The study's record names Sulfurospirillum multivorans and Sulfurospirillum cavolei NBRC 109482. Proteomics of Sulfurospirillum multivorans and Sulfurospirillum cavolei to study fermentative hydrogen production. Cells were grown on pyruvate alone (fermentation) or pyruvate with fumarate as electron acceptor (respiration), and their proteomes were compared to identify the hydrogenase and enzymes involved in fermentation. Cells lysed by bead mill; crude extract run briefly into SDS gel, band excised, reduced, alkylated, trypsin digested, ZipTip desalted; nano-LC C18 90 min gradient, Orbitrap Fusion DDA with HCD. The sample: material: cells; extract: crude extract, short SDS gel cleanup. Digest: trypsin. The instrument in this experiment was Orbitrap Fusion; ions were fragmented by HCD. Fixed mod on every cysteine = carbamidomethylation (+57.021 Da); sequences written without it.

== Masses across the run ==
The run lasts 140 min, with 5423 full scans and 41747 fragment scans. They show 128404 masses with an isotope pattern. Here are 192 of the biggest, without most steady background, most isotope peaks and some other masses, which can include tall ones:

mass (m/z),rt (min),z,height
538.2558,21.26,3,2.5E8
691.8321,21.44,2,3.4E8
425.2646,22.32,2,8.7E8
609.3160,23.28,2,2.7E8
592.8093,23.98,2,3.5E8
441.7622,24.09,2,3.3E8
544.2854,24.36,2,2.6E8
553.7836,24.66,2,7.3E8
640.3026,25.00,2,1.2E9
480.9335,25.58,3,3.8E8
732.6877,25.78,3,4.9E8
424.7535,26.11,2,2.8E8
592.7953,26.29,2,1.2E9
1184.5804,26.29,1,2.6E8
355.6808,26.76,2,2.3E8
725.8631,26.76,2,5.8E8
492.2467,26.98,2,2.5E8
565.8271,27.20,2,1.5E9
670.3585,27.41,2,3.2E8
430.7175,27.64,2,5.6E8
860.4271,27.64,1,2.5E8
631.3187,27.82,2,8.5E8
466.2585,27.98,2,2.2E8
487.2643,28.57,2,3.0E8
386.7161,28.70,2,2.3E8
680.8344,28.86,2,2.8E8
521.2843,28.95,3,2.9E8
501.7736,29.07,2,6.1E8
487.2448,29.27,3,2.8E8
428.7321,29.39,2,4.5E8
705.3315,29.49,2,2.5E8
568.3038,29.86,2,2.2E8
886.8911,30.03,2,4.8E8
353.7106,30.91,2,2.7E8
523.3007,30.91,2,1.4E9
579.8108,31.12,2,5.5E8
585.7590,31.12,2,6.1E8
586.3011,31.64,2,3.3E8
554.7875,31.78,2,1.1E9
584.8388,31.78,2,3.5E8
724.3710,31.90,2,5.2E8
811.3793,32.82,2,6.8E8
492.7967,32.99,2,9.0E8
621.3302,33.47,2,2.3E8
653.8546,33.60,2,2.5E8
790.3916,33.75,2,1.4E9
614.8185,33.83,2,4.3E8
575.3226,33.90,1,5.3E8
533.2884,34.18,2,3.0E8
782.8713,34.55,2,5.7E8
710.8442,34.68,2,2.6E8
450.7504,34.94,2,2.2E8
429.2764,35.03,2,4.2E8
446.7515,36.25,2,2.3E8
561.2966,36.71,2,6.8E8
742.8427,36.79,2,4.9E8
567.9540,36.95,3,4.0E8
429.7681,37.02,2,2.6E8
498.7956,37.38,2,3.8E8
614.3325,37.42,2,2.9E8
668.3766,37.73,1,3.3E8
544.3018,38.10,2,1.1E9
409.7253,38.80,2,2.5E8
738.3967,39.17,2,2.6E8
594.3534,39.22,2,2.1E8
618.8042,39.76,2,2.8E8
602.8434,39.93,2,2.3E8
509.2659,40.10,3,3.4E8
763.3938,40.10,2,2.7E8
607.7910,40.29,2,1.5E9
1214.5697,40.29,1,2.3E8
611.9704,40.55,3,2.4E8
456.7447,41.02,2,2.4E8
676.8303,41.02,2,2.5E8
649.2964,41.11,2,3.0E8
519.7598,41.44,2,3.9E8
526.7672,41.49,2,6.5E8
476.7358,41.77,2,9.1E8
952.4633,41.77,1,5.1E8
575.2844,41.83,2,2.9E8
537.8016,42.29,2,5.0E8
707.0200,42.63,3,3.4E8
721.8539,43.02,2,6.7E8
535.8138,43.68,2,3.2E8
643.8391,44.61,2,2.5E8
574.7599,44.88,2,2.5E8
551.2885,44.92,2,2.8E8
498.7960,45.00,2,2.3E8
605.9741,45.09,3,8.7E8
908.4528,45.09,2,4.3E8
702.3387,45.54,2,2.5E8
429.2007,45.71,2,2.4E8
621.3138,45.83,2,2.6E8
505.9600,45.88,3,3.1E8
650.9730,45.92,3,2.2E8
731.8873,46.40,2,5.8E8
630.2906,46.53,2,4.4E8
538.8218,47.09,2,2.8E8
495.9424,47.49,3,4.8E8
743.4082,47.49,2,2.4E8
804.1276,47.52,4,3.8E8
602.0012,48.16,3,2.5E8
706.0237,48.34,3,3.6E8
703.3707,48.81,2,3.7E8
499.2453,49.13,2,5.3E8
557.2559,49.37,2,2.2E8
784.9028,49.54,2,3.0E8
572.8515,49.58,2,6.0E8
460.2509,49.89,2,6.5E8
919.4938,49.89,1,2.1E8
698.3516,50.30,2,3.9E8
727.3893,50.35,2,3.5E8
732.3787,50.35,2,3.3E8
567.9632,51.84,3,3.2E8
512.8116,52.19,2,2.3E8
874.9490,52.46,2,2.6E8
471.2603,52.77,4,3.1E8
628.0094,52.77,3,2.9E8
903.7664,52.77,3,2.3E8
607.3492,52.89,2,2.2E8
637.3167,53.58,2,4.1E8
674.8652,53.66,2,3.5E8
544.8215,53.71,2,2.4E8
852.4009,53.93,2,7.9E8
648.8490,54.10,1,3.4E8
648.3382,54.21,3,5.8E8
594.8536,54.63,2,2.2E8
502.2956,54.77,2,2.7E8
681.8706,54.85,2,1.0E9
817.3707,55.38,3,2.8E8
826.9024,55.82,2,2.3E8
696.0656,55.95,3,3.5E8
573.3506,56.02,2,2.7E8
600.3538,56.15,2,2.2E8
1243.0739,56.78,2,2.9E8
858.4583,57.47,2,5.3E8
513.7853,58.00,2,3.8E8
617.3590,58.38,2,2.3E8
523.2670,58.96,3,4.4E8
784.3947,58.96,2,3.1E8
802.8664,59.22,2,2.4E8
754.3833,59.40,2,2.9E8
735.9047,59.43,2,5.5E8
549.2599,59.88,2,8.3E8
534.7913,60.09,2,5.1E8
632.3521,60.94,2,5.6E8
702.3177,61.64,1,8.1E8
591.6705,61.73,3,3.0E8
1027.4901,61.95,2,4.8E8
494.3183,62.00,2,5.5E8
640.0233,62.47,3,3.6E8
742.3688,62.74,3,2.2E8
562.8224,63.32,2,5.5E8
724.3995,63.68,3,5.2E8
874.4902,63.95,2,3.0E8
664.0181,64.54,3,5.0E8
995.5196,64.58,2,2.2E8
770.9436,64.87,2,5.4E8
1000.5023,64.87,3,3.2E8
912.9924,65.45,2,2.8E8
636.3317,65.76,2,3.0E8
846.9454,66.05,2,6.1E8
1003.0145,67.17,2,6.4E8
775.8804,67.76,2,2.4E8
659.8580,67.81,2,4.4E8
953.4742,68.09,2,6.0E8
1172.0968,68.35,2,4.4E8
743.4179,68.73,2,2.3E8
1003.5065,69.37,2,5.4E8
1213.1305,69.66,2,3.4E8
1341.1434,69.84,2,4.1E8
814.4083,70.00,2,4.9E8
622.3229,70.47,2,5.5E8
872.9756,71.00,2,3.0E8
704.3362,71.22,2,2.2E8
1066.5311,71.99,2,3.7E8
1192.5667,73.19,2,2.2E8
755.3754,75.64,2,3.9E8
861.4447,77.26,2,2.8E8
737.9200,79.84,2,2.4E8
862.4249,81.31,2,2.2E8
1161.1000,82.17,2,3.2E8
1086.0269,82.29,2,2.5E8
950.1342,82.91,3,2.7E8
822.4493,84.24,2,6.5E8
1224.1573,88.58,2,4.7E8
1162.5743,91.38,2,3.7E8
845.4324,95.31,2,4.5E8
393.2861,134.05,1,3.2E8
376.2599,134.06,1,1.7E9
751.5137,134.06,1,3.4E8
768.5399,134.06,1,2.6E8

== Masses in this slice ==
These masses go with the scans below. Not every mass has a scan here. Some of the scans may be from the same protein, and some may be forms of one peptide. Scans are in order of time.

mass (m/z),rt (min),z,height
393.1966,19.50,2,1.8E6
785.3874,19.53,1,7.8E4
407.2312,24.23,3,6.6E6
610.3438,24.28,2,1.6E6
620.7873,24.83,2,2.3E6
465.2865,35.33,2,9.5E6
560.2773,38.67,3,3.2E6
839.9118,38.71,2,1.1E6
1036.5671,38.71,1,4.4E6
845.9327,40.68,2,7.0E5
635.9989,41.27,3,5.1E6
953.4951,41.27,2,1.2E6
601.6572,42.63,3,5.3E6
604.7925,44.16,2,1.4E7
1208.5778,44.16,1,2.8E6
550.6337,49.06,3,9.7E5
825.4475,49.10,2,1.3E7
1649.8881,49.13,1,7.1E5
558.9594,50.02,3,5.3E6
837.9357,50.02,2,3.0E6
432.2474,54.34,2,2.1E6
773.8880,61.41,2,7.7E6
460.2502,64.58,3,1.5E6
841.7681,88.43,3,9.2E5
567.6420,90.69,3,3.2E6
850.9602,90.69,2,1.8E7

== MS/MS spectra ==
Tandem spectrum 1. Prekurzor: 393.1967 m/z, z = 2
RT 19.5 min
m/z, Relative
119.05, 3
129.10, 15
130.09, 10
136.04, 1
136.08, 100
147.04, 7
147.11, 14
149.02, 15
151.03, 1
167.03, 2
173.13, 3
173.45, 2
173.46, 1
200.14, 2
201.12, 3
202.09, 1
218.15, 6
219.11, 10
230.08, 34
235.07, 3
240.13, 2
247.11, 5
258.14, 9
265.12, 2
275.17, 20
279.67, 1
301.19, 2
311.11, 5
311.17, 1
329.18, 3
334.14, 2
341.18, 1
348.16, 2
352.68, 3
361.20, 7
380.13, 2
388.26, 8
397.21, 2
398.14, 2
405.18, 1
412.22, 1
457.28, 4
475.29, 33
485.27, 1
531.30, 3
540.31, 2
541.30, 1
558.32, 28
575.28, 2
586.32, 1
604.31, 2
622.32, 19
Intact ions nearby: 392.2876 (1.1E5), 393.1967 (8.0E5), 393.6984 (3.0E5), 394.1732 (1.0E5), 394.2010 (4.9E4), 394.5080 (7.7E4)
Likeliest peptide: YM[Oxidation]SLGAK 0.99
Peak annotations:
* 136.08 = imm(Y)
* 475.29 = y(5)
* 558.32 = y(6)-CH4SO
* 275.17 = y(3)
* 622.32 = y(6)
* 129.10 = y(1)-H2O
* 147.11 = y(1)
* 130.09 = y(1)-NH3
* 258.14 = y(3)-NH3
* 388.26 = y(4)
* 361.20 = p-CH4SO++
* 218.15 = y(2)
* 247.11 = b(2)-CH4SO
* 311.11 = b(2)
* 457.28 = y(5)-H2O
* 201.12 = y(2)-NH3
* 235.07 = internal-M[Oxidation]S
* 329.18 = internal-SLGA
* 348.16 = internal-M[Oxidation]SL
* 604.31 = y(6)-H2O
* 398.14 = b(3)
* 380.13 = b(3)-H2O
* 334.14 = b(3)-CH4SO
* 575.28 = b(6)-CH4SO
* 200.14 = y(2)-H2O
* 405.18 = internal-M[Oxidation]SLG

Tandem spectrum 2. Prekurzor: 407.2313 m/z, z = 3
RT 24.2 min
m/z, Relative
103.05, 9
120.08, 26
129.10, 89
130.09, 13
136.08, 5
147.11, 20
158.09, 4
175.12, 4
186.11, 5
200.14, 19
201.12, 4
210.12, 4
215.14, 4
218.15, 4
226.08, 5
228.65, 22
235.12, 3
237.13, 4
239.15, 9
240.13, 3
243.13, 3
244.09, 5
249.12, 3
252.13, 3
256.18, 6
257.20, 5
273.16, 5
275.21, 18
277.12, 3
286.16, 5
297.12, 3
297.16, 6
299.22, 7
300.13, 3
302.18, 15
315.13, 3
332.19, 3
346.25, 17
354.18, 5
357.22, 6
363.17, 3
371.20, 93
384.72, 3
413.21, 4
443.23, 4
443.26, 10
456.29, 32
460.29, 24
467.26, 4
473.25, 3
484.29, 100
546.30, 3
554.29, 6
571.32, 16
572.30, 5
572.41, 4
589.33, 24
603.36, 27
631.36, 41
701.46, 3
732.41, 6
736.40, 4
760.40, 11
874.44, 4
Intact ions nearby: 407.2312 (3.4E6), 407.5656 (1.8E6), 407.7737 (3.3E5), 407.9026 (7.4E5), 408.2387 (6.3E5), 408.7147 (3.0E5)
Likeliest peptide: VRDLFENAKK 0.99
Peak annotations:
* 484.29 = b(4)
* 371.20 = b(3)
* 129.10 = y(1)-H2O
* 631.36 = b(5)
* 456.29 = a(4)
* 603.36 = a(5)
* 120.08 = b(2)-NH3++
* 460.29 = y(4)
* 589.33 = y(5)
* 147.11 = y(1)
* 200.14 = internal-AK
* 275.21 = y(2)
* 346.25 = y(3)
* 571.32 = y(5)-H2O
* 130.09 = y(1)-NH3
* 760.40 = b(6)
* 443.26 = y(4)-NH3
* 239.15 = b(2)-NH3
* 732.41 = a(6)
* 256.18 = b(2)
* 354.18 = b(3)-NH3
* 572.30 = y(5)-NH3
* 286.16 = y(5)-H2O++
* 226.08 = internal-EN-H2O
* 257.20 = y(2)-H2O
* 244.09 = internal-EN
* 186.11 = b(3)++
* 736.40 = y(6)
* 467.26 = b(4)-NH3
* 443.23 = internal-ENAK
* 874.44 = b(7)
* 277.12 = internal-FE
* 249.12 = internal-FE-CO
* 315.13 = internal-ENA
* 297.12 = internal-ENA-H2O

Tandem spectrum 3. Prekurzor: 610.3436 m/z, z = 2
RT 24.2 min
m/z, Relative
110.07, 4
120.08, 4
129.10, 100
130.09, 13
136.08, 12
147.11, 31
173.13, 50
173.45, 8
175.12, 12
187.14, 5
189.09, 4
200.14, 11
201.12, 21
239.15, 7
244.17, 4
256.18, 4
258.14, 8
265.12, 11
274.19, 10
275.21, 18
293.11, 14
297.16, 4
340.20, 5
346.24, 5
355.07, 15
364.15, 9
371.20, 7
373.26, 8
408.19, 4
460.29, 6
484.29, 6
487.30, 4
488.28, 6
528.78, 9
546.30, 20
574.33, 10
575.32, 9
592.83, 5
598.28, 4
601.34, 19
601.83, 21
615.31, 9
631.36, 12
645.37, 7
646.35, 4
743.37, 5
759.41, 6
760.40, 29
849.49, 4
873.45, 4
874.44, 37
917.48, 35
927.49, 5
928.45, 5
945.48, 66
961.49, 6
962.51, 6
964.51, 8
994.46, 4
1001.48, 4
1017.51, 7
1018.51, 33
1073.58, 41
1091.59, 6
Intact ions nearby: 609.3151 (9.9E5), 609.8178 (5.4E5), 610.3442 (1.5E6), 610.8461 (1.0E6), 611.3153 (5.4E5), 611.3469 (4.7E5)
Same neutral mass as scan 2, at another charge and at about the same time. Shared peaks include scan 2's b(4), b(5), b(6), b(7), y(1), y(2), y(3) and y(4).
Likeliest peptide: VRDLFENAKK 0.99
Peak annotations:
* 129.10 = y(1)-H2O
* 945.48 = b(8)
* 1073.58 = b(9)
* 874.44 = b(7)
* 917.48 = a(8)
* 147.11 = y(1)
* 760.40 = b(6)
* 601.83 = p-NH3++
* 601.34 = p-H2O++
* 275.21 = y(2)
* 130.09 = y(1)-NH3
* 631.36 = b(5)
* 200.14 = internal-AK
* 528.78 = b(9)-NH3++
* 964.51 = y(8)
* 371.20 = b(3)
* 239.15 = b(2)-NH3
* 484.29 = b(4)
* 460.29 = y(4)
* 346.24 = y(3)
* 743.37 = b(6)-NH3
* 928.45 = b(8)-NH3
* 256.18 = b(2)
* 120.08 = imm(F)
* 849.49 = y(7)

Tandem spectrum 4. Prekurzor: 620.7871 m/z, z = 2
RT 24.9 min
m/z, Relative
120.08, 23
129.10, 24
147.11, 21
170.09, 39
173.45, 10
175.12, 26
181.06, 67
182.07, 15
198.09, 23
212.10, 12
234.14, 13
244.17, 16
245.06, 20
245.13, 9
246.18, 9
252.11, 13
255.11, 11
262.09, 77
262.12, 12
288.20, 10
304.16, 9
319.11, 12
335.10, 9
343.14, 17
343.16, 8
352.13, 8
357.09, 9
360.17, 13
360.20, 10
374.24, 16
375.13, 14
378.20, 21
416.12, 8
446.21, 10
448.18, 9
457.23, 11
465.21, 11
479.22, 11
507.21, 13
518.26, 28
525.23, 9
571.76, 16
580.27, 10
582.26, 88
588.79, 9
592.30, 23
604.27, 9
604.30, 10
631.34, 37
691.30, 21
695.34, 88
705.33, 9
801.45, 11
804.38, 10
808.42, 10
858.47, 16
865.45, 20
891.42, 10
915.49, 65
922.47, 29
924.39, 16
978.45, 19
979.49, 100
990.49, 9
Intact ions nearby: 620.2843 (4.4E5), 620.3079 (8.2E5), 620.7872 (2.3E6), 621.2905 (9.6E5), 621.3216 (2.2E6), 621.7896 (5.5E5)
Likeliest peptide: NM[Oxidation]GGGILGM[Oxidation]GSSK 0.99
Peak annotations:
* 979.49 = y(11)
* 582.26 = y(6)
* 695.34 = y(7)
* 262.09 = b(2)
* 915.49 = y(11)-CH4SO
* 631.34 = y(7)-CH4SO
* 922.47 = y(10)
* 518.26 = y(6)-CH4SO
* 129.10 = y(1)-H2O
* 198.09 = b(2)-CH4SO
* 378.20 = y(4)
* 147.11 = y(1)
* 865.45 = y(9)
* 245.06 = b(2)-NH3
* 858.47 = y(10)-CH4SO
* 234.14 = y(2)
* 319.11 = b(3)
* 801.45 = y(9)-CH4SO
* 255.11 = b(3)-CH4SO
* 808.42 = y(8)
* 588.79 = p-CH4SO++
* 525.23 = y(5)
* 416.12 = b(5)-NH3

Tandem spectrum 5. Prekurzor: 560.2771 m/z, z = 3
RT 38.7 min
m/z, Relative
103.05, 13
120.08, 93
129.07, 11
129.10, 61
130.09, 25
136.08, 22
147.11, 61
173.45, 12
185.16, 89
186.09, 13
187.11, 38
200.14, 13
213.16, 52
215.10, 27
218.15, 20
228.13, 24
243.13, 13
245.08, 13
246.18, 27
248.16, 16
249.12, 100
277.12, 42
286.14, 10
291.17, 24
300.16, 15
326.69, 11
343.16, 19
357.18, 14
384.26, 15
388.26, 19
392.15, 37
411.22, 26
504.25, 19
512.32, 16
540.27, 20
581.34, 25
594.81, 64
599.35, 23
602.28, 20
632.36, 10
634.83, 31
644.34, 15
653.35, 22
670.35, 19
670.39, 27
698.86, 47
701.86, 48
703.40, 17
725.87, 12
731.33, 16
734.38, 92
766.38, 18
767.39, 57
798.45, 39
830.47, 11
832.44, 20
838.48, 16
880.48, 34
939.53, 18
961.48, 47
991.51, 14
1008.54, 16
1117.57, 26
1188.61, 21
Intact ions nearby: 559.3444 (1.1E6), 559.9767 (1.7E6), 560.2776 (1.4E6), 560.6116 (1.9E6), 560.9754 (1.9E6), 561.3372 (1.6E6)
Likeliest peptide: FEDVAGVEEAKEEVK 0.99
Peak annotations:
* 249.12 = a(2)
* 120.08 = imm(F)
* 594.81 = y(11)++
* 147.11 = y(1)
* 129.10 = y(1)-H2O
* 701.86 = y(13)++
* 961.48 = y(8)
* 277.12 = b(2)
* 392.15 = b(3)
* 246.18 = y(2)
* 1117.57 = y(10)
* 130.09 = y(1)-NH3
* 228.13 = internal-VAG
* 1188.61 = y(11)
* 832.44 = y(7)
* 343.16 = internal-DVAG
* 766.38 = y(14)++
* 703.40 = y(6)
* 644.34 = y(12)++
* 357.18 = internal-AGVE
* 632.36 = y(5)
* 286.14 = internal-DVA

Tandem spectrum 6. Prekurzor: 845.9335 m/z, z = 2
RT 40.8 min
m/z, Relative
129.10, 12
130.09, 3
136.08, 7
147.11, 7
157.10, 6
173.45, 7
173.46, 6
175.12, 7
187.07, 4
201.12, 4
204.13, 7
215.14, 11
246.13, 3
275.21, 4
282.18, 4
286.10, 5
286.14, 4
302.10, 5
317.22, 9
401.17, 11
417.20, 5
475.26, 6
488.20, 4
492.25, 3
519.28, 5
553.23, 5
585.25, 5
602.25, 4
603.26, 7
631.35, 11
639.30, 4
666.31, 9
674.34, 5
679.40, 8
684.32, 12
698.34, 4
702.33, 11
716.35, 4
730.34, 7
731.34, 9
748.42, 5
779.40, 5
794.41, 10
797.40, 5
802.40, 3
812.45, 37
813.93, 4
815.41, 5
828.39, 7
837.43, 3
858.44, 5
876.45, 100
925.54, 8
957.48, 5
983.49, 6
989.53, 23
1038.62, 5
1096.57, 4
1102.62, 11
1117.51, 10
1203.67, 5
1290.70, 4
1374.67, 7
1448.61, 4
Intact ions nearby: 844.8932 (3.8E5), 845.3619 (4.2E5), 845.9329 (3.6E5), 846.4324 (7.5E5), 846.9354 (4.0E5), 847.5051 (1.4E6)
Likeliest peptide: VGEDSTLIPLM[Oxidation]DEKK 0.99
Peak annotations:
* 876.45 = y(7)
* 812.45 = y(7)-CH4SO
* 989.53 = y(8)
* 129.10 = a(2)
* 684.32 = b(7)-H2O
* 1102.62 = y(9)
* 215.14 = internal-TL
* 401.17 = b(4)
* 702.33 = b(7)
* 666.31 = y(5)
* 925.54 = y(8)-CH4SO
* 147.11 = y(1)
* 730.34 = internal-PLM[Oxidation]DEK
* 157.10 = b(2)
* 417.20 = internal-DSTL
* 674.34 = a(7)
* 1038.62 = y(9)-CH4SO
* 519.28 = y(4)
* 302.10 = internal-GED
* 858.44 = y(7)-H2O
* 815.41 = b(8)
* 797.40 = b(8)-H2O
* 779.40 = y(6)
* 1203.67 = y(10)
* 813.93 = p-CH4SO++
* 187.07 = internal-GE
* 275.21 = y(2)
* 602.25 = internal-PLM[Oxidation]DE
* 488.20 = b(5)
* 286.14 = b(3)
* 1290.70 = y(11)
* 130.09 = y(1)-NH3
Likely interfering peptide: IRVNNQEEIYDLGK (2+, m/z 845.94): y(2) 204.13, y(3) 317.22, y(7) 837.43, b(8) 983.49, b(9) 1096.57, b(11) 1374.67

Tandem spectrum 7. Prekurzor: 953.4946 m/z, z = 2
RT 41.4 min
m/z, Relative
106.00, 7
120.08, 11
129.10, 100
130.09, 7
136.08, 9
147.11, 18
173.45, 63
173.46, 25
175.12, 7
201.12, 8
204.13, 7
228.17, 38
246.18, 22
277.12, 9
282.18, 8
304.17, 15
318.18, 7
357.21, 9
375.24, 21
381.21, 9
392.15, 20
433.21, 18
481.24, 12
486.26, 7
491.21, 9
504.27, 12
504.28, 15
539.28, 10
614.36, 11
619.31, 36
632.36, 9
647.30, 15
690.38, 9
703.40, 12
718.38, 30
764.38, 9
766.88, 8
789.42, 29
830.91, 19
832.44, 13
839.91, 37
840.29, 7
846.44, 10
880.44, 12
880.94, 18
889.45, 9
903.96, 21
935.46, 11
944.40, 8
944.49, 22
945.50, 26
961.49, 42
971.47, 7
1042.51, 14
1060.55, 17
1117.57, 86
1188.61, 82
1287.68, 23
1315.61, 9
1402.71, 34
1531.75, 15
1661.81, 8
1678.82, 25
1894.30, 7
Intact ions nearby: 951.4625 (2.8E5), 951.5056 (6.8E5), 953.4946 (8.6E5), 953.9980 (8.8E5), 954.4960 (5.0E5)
Against scan 5, the neutral mass is about 227.17 Da heavier. Recurring here: scan 5's y(1), y(2), y(5), y(6), y(7), y(8), y(10) and y(11). Shifted by that mass: that scan's b(2) to 504.28 (b(4) here), b(3) to 619.31 (b(5) here).
Likeliest peptide: VKFEDVAGVEEAKEEVK 0.99
Peak annotations:
* 129.10 = y(1)-H2O
* 1117.57 = y(10)
* 1188.61 = y(11)
* 961.49 = y(8)
* 228.17 = b(2)
* 839.91 = y(15)++
* 619.31 = b(5)
* 718.38 = b(6)
* 789.42 = b(7)
* 945.50 = b(9)
* 1678.82 = y(15)
* 1287.68 = y(12)
* 944.49 = p-H2O++
* 246.18 = y(2)
* 375.24 = b(3)
* 903.96 = y(16)++
* 392.15 = internal-FED
* 830.91 = b(15)++
* 880.94 = b(16)++ isotope
* 147.11 = y(1)
* 1060.55 = y(9)
* 1531.75 = b(14)
* 504.28 = b(4)
* 832.44 = y(7)
* 703.40 = y(6)
* 481.24 = y(8)++
* 504.27 = y(4)
* 880.44 = b(16)++
* 120.08 = imm(F)
* 846.44 = b(8)
* 690.38 = a(6)
* 632.36 = y(5)
* 491.21 = internal-FEDV
* 277.12 = internal-FE
* 357.21 = y(3)-H2O
* 486.26 = y(4)-H2O
* 130.09 = y(1)-NH3

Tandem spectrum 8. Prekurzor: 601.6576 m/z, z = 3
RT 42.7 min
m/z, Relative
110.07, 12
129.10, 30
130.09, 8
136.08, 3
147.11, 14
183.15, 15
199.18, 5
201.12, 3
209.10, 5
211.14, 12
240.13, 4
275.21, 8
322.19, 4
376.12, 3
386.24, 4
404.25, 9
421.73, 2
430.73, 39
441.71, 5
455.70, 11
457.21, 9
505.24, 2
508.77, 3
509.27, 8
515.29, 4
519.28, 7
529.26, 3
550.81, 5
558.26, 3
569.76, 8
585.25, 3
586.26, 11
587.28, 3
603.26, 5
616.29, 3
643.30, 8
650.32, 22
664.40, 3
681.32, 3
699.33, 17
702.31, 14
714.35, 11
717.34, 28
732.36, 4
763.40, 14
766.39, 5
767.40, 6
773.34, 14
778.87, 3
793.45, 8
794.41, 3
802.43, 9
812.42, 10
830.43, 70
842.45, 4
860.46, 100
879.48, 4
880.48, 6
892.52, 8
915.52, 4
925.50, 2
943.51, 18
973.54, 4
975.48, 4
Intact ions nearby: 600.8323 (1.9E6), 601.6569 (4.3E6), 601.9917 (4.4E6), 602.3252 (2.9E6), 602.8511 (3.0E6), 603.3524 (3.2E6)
Compared with scan 6, this peptide measures about 112.10 Da heavier. The peaks in common include that scan's y(1), y(2) and y(4).
Likeliest peptide: KVGEDSTLIPLMDEKK 0.99
Peak annotations:
* 860.46 = y(7)
* 830.43 = b(8)
* 430.73 = y(7)++
* 129.10 = y(1)-H2O
* 717.34 = b(7)
* 650.32 = y(5)
* 943.51 = b(9)
* 699.33 = b(7)-H2O
* 147.11 = y(1)
* 763.40 = y(6)
* 211.14 = b(2)-NH3
* 714.35 = internal-PLMDEK
* 586.26 = internal-PLMDE
* 812.42 = b(8)-H2O
* 404.25 = y(3)
* 457.21 = internal-PLMD
* 802.43 = a(8)
* 275.21 = y(2)
* 130.09 = y(1)-NH3
* 519.28 = y(4)
* 386.24 = y(3)-H2O
* 973.54 = y(8)
* 842.45 = y(7)-H2O
* 915.52 = a(9)
* 376.12 = internal-MDE
* 616.29 = b(6)
* 529.26 = b(5)
* 925.50 = b(9)-H2O
* 421.73 = y(7)-H2O++

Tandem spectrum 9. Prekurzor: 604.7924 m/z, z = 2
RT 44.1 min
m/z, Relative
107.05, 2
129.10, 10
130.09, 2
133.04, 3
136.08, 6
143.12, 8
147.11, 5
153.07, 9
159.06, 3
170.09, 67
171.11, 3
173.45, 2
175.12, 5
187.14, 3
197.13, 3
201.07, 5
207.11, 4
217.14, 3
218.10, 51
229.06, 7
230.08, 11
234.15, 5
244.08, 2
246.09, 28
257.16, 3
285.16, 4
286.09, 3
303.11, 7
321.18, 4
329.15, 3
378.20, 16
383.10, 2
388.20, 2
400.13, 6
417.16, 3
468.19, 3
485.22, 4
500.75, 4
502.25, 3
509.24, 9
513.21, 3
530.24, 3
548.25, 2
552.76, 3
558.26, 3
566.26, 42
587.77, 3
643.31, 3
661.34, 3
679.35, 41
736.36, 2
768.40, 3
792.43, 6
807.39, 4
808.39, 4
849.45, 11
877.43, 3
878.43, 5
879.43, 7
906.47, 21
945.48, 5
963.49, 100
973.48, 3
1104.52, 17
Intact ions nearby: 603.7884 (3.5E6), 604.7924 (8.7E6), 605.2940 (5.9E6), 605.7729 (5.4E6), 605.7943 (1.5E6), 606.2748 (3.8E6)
Against scan 4, this peptide measures about 31.99 Da lighter. The peaks in common include that scan's y(1), y(2) and y(4).
Likeliest peptide: NMGGGILGMGSSK 0.99
Peak annotations:
* 963.49 = y(11)
* 218.10 = a(2)
* 566.26 = y(6)
* 679.35 = y(7)
* 246.09 = b(2)
* 906.47 = y(10)
* 378.20 = y(4)
* 849.45 = y(9)
* 129.10 = y(1)-H2O
* 509.24 = y(5)
* 143.12 = internal-GI-CO
* 229.06 = b(2)-NH3
* 303.11 = b(3)
* 400.13 = b(5)-NH3
* 792.43 = y(8)
* 147.11 = y(1)
* 945.48 = y(11)-H2O
* 234.15 = y(2)
* 321.18 = y(3)
* 285.16 = internal-GGGI
* 286.09 = b(3)-NH3
* 513.21 = b(6)-NH3
* 502.25 = a(6)
* 417.16 = b(5)
* 530.24 = b(6)
* 171.11 = internal-GI
* 661.34 = y(7)-H2O
* 388.20 = y(8)-NH3++
* 130.09 = y(1)-NH3
* 548.25 = y(6)-H2O

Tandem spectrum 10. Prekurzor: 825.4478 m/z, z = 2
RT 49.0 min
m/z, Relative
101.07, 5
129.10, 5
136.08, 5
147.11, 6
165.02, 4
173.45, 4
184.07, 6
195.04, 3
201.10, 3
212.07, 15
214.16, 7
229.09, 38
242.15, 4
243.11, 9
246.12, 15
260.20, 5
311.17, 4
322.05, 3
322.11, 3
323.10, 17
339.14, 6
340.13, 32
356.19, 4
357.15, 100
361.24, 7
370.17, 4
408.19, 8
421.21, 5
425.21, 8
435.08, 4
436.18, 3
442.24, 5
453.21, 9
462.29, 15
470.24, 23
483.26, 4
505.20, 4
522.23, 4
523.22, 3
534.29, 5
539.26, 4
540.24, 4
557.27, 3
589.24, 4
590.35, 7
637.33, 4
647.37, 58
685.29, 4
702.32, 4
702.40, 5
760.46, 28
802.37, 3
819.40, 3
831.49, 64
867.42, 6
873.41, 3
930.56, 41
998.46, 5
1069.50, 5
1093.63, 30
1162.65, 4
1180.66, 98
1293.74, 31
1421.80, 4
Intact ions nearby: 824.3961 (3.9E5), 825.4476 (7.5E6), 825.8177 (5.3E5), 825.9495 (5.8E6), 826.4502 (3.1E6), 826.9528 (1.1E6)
Likeliest peptide: NNQISYVAIGQTTIK 0.99
Peak annotations:
* 357.15 = b(3)
* 1180.66 = y(11)
* 831.49 = y(8)
* 647.37 = y(6)
* 930.56 = y(9)
* 229.09 = b(2)
* 340.13 = b(3)-NH3
* 1293.74 = y(12)
* 1093.63 = y(10)
* 760.46 = y(7)
* 470.24 = b(4)
* 212.07 = b(2)-NH3
* 462.29 = y(4)
* 453.21 = b(4)-NH3
* 243.11 = internal-NQ
* 361.24 = y(3)
* 590.35 = y(5)
* 214.16 = internal-QI-CO
* 147.11 = y(1)
* 339.14 = b(3)-H2O
* 421.21 = internal-SYVA
* 702.40 = y(13)-H2O++
* 129.10 = y(1)-H2O
* 136.08 = imm(Y)
* 260.20 = y(2)
* 101.07 = imm(Q)
* 442.24 = a(4)
* 1162.65 = y(11)-H2O
* 242.15 = internal-QI
* 539.26 = b(5)-H2O
* 540.24 = b(5)-NH3
* 356.19 = internal-NQI
* 702.32 = b(6)-H2O
* 1421.80 = y(13)
* 557.27 = b(5)
* 201.10 = a(2)
* 802.37 = b(7)-NH3
* 873.41 = b(8)-NH3
* 819.40 = b(7)

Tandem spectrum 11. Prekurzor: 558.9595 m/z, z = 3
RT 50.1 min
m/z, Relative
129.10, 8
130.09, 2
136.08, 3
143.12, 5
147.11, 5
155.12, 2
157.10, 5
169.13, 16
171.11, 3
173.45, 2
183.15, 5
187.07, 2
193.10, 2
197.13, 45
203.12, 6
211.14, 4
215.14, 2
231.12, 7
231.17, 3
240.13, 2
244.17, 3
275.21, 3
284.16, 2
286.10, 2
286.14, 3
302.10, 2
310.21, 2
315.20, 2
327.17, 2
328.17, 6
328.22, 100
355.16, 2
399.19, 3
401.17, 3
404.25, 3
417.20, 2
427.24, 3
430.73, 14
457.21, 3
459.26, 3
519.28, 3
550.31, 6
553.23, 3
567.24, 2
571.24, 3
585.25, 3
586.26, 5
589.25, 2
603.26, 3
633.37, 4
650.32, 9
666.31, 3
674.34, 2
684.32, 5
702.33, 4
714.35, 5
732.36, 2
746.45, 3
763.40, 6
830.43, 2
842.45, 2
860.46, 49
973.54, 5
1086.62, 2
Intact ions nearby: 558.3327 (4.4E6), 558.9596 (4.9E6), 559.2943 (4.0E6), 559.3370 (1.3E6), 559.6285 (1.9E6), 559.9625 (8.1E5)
Against scan 6, this peptide measures about 16.00 Da lighter. Recurring here: that scan's b(2), b(3), b(4), b(7), y(1), y(2) and y(4). Shifted by that mass: that scan's y(5) to 650.32, y(6) to 763.40, y(7) to 860.46, y(8) to 973.54, y(9) to 1086.62.
Likeliest peptide: VGEDSTLIPLMDEKK 0.99
Peak annotations:
* 328.22 = internal-TLI
* 860.46 = y(7)
* 430.73 = y(7)++
* 650.32 = y(5)
* 129.10 = a(2)
* 763.40 = y(6)
* 973.54 = y(8)
* 714.35 = internal-PLMDEK
* 684.32 = b(7)-H2O
* 586.26 = internal-PLMDE
* 157.10 = b(2)
* 147.11 = y(1)
* 702.33 = b(7)
* 457.21 = internal-PLMD
* 275.21 = y(2)
* 404.25 = y(3)
* 571.24 = b(6)-H2O
* 519.28 = y(4)
* 401.17 = b(4)
* 286.14 = b(3)
* 417.20 = internal-DSTL
* 1086.62 = y(9)
* 130.09 = y(1)-NH3
* 302.10 = internal-GED
* 310.21 = internal-TLI-H2O
* 842.45 = y(7)-H2O
* 674.34 = a(7)
* 589.25 = b(6)

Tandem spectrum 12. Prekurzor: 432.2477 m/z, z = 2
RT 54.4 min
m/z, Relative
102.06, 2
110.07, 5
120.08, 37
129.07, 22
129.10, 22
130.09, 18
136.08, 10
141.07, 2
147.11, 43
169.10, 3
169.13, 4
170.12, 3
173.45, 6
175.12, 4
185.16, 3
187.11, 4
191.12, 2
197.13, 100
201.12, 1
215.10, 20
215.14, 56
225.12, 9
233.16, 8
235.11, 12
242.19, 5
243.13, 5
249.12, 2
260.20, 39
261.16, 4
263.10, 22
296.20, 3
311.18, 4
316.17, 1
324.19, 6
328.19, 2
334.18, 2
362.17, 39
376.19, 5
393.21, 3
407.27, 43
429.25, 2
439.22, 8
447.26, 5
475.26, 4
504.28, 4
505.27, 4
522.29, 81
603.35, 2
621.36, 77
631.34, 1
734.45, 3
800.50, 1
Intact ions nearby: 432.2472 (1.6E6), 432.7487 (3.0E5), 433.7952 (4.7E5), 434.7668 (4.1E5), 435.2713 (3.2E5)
Likeliest peptide: EIVDFLK 0.99
Peak annotations:
* 522.29 = y(4)
* 621.36 = y(5)
* 215.14 = a(2)
* 147.11 = y(1)
* 407.27 = y(3)
* 362.17 = internal-VDF
* 260.20 = y(2)
* 120.08 = imm(F)
* 263.10 = internal-DF
* 129.10 = y(1)-H2O
* 215.10 = internal-VD
* 130.09 = y(1)-NH3
* 235.11 = internal-DF-CO
* 225.12 = b(2)-H2O
* 439.22 = b(4)-H2O
* 233.16 = internal-FL-CO
* 324.19 = b(3)-H2O
* 242.19 = y(2)-H2O
* 243.13 = b(2)
* 376.19 = internal-DFL
* 311.18 = y(5)++
* 187.11 = internal-VD-CO
* 261.16 = internal-FL
* 505.27 = y(4)-NH3
* 475.26 = internal-IVDF
* 504.28 = y(4)-H2O
* 734.45 = y(6)
* 102.06 = a(1)
* 603.35 = y(5)-H2O
* 328.19 = internal-IVD

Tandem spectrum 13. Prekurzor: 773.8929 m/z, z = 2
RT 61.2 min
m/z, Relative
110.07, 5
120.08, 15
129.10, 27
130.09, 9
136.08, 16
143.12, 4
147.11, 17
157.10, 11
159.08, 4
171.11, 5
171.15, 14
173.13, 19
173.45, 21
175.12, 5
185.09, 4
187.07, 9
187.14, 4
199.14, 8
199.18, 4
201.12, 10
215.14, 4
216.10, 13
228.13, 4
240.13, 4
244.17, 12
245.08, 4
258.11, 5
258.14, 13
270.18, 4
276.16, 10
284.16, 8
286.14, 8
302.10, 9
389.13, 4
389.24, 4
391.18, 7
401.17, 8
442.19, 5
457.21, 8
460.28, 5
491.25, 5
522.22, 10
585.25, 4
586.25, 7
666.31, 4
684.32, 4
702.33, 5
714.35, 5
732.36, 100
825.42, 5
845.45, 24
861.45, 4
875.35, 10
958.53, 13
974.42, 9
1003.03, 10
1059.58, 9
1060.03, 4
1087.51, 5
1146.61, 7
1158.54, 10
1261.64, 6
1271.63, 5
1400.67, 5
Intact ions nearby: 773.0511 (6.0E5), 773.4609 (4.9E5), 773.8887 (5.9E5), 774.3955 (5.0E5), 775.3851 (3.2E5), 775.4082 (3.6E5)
Compared with scan 11, this peptide measures about 128.09 Da lighter. The peaks in common include scan 11's b(2), b(3), b(4), b(7) and y(1). Moved by the same mass: that scan's y(4) to 391.18 (y(3) here), y(5) to 522.22 (y(4) here), y(7) to 732.36 (y(6) here), y(8) to 845.45 (y(7) here), y(9) to 958.53 (y(8) here).
Likeliest peptide: VGEDSTLIPLMDEK 0.90
Peak annotations:
* 732.36 = y(6)
* 129.10 = a(2)
* 845.45 = y(7)
* 147.11 = y(1)
* 958.53 = y(8)
* 258.14 = a(3)
* 157.10 = b(2)
* 276.16 = y(2)
* 522.22 = y(4)
* 187.07 = internal-GE
* 302.10 = internal-GED
* 1059.58 = y(9)
* 130.09 = y(1)-NH3
* 401.17 = b(4)
* 286.14 = b(3)
* 457.21 = internal-PLMD
* 1146.61 = y(10)
* 391.18 = y(3)
* 586.25 = internal-PLMDE
* 1261.64 = y(11)
* 702.33 = b(7)
* 1271.63 = b(12)
* 714.35 = y(6)-H2O
* 1400.67 = b(13)
* 159.08 = internal-GE-CO
* 684.32 = b(7)-H2O
* 215.14 = internal-TL
* 245.08 = internal-ED
* 187.14 = internal-TL-CO
* 389.13 = internal-GEDS

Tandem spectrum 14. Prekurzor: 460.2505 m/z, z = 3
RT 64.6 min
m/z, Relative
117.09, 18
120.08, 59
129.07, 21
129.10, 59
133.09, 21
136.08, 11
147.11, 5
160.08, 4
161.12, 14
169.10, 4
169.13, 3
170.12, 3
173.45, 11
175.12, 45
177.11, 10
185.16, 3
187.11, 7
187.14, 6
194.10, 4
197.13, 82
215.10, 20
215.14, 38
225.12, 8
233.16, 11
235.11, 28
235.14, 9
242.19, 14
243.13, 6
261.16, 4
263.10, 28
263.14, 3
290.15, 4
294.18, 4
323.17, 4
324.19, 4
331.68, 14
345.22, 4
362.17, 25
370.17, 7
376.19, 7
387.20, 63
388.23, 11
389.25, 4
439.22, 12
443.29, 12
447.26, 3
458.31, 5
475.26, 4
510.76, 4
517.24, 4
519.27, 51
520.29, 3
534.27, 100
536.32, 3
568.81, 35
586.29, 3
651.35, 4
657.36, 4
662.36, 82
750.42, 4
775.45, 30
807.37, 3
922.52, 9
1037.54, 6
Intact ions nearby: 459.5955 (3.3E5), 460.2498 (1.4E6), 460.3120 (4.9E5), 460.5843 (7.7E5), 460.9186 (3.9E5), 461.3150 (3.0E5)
Relative to scan 12, the neutral mass is about 515.25 Da heavier. The peaks in common include scan 12's b(2). Moved by the same mass, divided by the ion's charge: that scan's y(1) to 662.36 (y(5) here), y(2) to 775.45 (y(6) here), y(3) to 922.52 (y(7) here), y(4) to 1037.54 (y(8) here), y(5)++ to 568.81 (y(9)++ here).
Likeliest peptide: EIVDFLKFPDR 0.99
Peak annotations:
* 534.27 = y(4)
* 662.36 = y(5)
* 387.20 = y(3)
* 120.08 = imm(F)
* 519.27 = y(8)++
* 175.12 = y(1)
* 215.14 = a(2)
* 568.81 = y(9)++
* 775.45 = y(6)
* 263.10 = internal-DF
* 235.11 = internal-DF-CO
* 362.17 = internal-VDF
* 215.10 = internal-VD
* 331.68 = y(5)++
* 242.19 = internal-LK
* 439.22 = b(4)-H2O
* 388.23 = y(6)++
* 233.16 = internal-FL-CO
* 922.52 = y(7)
* 225.12 = b(2)-H2O
* 370.17 = y(3)-NH3
* 187.11 = internal-VD-CO
* 376.19 = internal-DFL
* 1037.54 = y(8)
* 243.13 = b(2)
* 194.10 = y(3)++
* 510.76 = y(8)-NH3++
* 323.17 = y(5)-NH3++
* 290.15 = y(2)
* 324.19 = b(3)-H2O
* 475.26 = internal-IVDF
* 517.24 = y(4)-NH3
* 261.16 = internal-FL
* 389.25 = internal-FLK
* 536.32 = internal-FLKF
* 586.29 = b(5)-H2O

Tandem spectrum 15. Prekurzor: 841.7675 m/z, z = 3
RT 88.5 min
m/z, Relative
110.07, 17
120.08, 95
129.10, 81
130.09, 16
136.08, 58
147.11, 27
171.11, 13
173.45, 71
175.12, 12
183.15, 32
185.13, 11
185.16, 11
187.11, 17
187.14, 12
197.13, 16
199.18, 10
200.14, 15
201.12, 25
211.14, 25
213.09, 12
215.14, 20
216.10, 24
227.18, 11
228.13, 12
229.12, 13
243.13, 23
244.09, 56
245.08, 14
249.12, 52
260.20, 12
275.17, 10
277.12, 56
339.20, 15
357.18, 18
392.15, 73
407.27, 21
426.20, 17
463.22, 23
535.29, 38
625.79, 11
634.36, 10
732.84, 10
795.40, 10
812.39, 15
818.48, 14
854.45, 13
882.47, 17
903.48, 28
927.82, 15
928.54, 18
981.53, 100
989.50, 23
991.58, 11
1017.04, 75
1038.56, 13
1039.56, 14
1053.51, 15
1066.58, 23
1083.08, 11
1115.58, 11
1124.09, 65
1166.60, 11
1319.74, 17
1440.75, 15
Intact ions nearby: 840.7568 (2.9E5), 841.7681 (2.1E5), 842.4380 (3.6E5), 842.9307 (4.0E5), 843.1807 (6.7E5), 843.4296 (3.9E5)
Compared with scan 5, the neutral mass is about 844.47 Da heavier. Shared peaks include scan 5's b(2), b(3) and y(1). Shifted by that mass, divided by the ion's charge: scan 5's y(11)++ to 1017.04 (y(18)++ here), y(12)++ to 1066.58 (y(19)++ here), y(13)++ to 1124.09 (y(20)++ here).
Likeliest peptide: FEDVAGVEEAKEEVKEIVDFLK 0.90
Peak annotations:
* 981.53 = y(17)++
* 120.08 = imm(F)
* 129.10 = y(1)-H2O
* 1017.04 = y(18)++
* 392.15 = b(3)
* 1124.09 = y(20)++
* 277.12 = b(2)
* 249.12 = a(2)
* 903.48 = y(15)++
* 147.11 = y(1)
* 201.12 = internal-VE-CO
* 243.13 = internal-EI
* 1066.58 = y(19)++
* 407.27 = y(3)
* 215.14 = internal-EI-CO
* 357.18 = internal-AGVE
* 130.09 = y(1)-NH3
* 200.14 = internal-AK
* 245.08 = internal-ED
* 171.11 = internal-VA
* 229.12 = internal-VE
* 228.13 = internal-VAG
* 260.20 = y(2)
* 991.58 = y(8)
* 1115.58 = y(20)-NH3++

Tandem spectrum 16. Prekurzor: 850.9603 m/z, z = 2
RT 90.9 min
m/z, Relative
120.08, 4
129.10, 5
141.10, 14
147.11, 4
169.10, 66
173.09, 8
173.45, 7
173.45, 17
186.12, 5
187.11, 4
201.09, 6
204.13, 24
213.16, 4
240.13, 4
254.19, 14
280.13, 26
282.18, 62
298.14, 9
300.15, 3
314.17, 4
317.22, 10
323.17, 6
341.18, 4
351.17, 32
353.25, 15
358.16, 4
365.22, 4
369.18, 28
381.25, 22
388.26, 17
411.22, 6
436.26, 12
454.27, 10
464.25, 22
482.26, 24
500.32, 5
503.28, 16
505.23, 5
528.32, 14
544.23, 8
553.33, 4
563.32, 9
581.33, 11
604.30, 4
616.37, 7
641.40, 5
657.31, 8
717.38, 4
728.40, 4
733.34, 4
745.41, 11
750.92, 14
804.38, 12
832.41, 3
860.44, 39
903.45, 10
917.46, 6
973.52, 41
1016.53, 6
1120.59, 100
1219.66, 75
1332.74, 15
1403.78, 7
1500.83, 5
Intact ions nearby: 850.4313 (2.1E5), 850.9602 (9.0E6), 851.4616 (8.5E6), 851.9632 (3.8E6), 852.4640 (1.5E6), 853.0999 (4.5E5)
Likeliest peptide: EAPAIVFIDEIDAIGK 0.99
Peak annotations:
* 1120.59 = y(10)
* 1219.66 = y(11)
* 169.10 = internal-AP
* 282.18 = internal-PAI
* 973.52 = y(9)
* 860.44 = y(8)
* 351.17 = b(4)-H2O
* 369.18 = b(4)
* 280.13 = b(3)-H2O
* 204.13 = y(2)
* 482.26 = b(5)
* 464.25 = b(5)-H2O
* 381.25 = internal-PAIV
* 388.26 = y(4)
* 503.28 = y(5)
* 1332.74 = y(12)
* 141.10 = internal-AP-CO
* 528.32 = internal-PAIVF
* 750.92 = y(14)++
* 581.33 = b(6)
* 745.41 = y(7)
* 317.22 = y(3)
* 454.27 = a(5)
* 298.14 = b(3)
* 563.32 = b(6)-H2O
* 173.09 = a(2)
* 616.37 = y(6)
* 1403.78 = y(13)
* 201.09 = b(2)
* 129.10 = y(1)-H2O
* 505.23 = internal-FIDE
* 1500.83 = y(14)
* 186.12 = y(2)-H2O
* 641.40 = internal-PAIVFI
* 187.11 = y(2)-NH3
* 120.08 = imm(F)
* 213.16 = internal-IV
* 147.11 = y(1)
* 358.16 = internal-IDE
* 341.18 = a(4)
* 728.40 = b(7)
* 553.33 = a(6)
* 240.13 = internal-APA
* 300.15 = internal-IDA

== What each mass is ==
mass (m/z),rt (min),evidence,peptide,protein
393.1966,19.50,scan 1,YM[Oxidation]SLGAK,ftsH
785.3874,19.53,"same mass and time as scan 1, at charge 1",YM[Oxidation]SLGAK,ftsH
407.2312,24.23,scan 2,VRDLFENAKK,ftsH
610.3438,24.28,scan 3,VRDLFENAKK,ftsH
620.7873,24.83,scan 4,NM[Oxidation]GGGILGM[Oxidation]GSSK,ftsH
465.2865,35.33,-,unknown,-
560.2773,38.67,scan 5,FEDVAGVEEAKEEVK,ftsH
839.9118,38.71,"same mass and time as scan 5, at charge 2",FEDVAGVEEAKEEVK,ftsH
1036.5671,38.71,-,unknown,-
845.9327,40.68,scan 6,VGEDSTLIPLM[Oxidation]DEKK,ftsH
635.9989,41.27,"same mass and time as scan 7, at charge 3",VKFEDVAGVEEAKEEVK,ftsH
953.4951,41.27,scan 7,VKFEDVAGVEEAKEEVK,ftsH
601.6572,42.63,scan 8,KVGEDSTLIPLMDEKK,ftsH
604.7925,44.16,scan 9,NMGGGILGMGSSK,ftsH
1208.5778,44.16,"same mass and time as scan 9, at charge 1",NMGGGILGMGSSK,ftsH
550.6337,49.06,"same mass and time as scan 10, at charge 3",NNQISYVAIGQTTIK,ftsH
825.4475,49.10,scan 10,NNQISYVAIGQTTIK,ftsH
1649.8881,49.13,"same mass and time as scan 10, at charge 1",NNQISYVAIGQTTIK,ftsH
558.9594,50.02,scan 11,VGEDSTLIPLMDEKK,ftsH
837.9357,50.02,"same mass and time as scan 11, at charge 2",VGEDSTLIPLMDEKK,ftsH
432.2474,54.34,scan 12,EIVDFLK,ftsH
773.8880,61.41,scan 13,VGEDSTLIPLMDEK,ftsH
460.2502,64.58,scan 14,EIVDFLKFPDR,ftsH
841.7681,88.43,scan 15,FEDVAGVEEAKEEVKEIVDFLK,ftsH
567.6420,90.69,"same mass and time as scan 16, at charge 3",EAPAIVFIDEIDAIGK,ftsH
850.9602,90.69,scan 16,EAPAIVFIDEIDAIGK,ftsH

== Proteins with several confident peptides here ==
- Scans 1, 2, 3, 4, 5, 6, 7, 8, 9, 10, 11, 12, 13, 14, 15 and 16: 13 peptides of ATP-dependent zinc metalloprotease FtsH (ftsH, A0AA86DYV8). These scans cover residues 73-87, 103-118, 158-170, 180-214 and 264-289 of its 655 residues.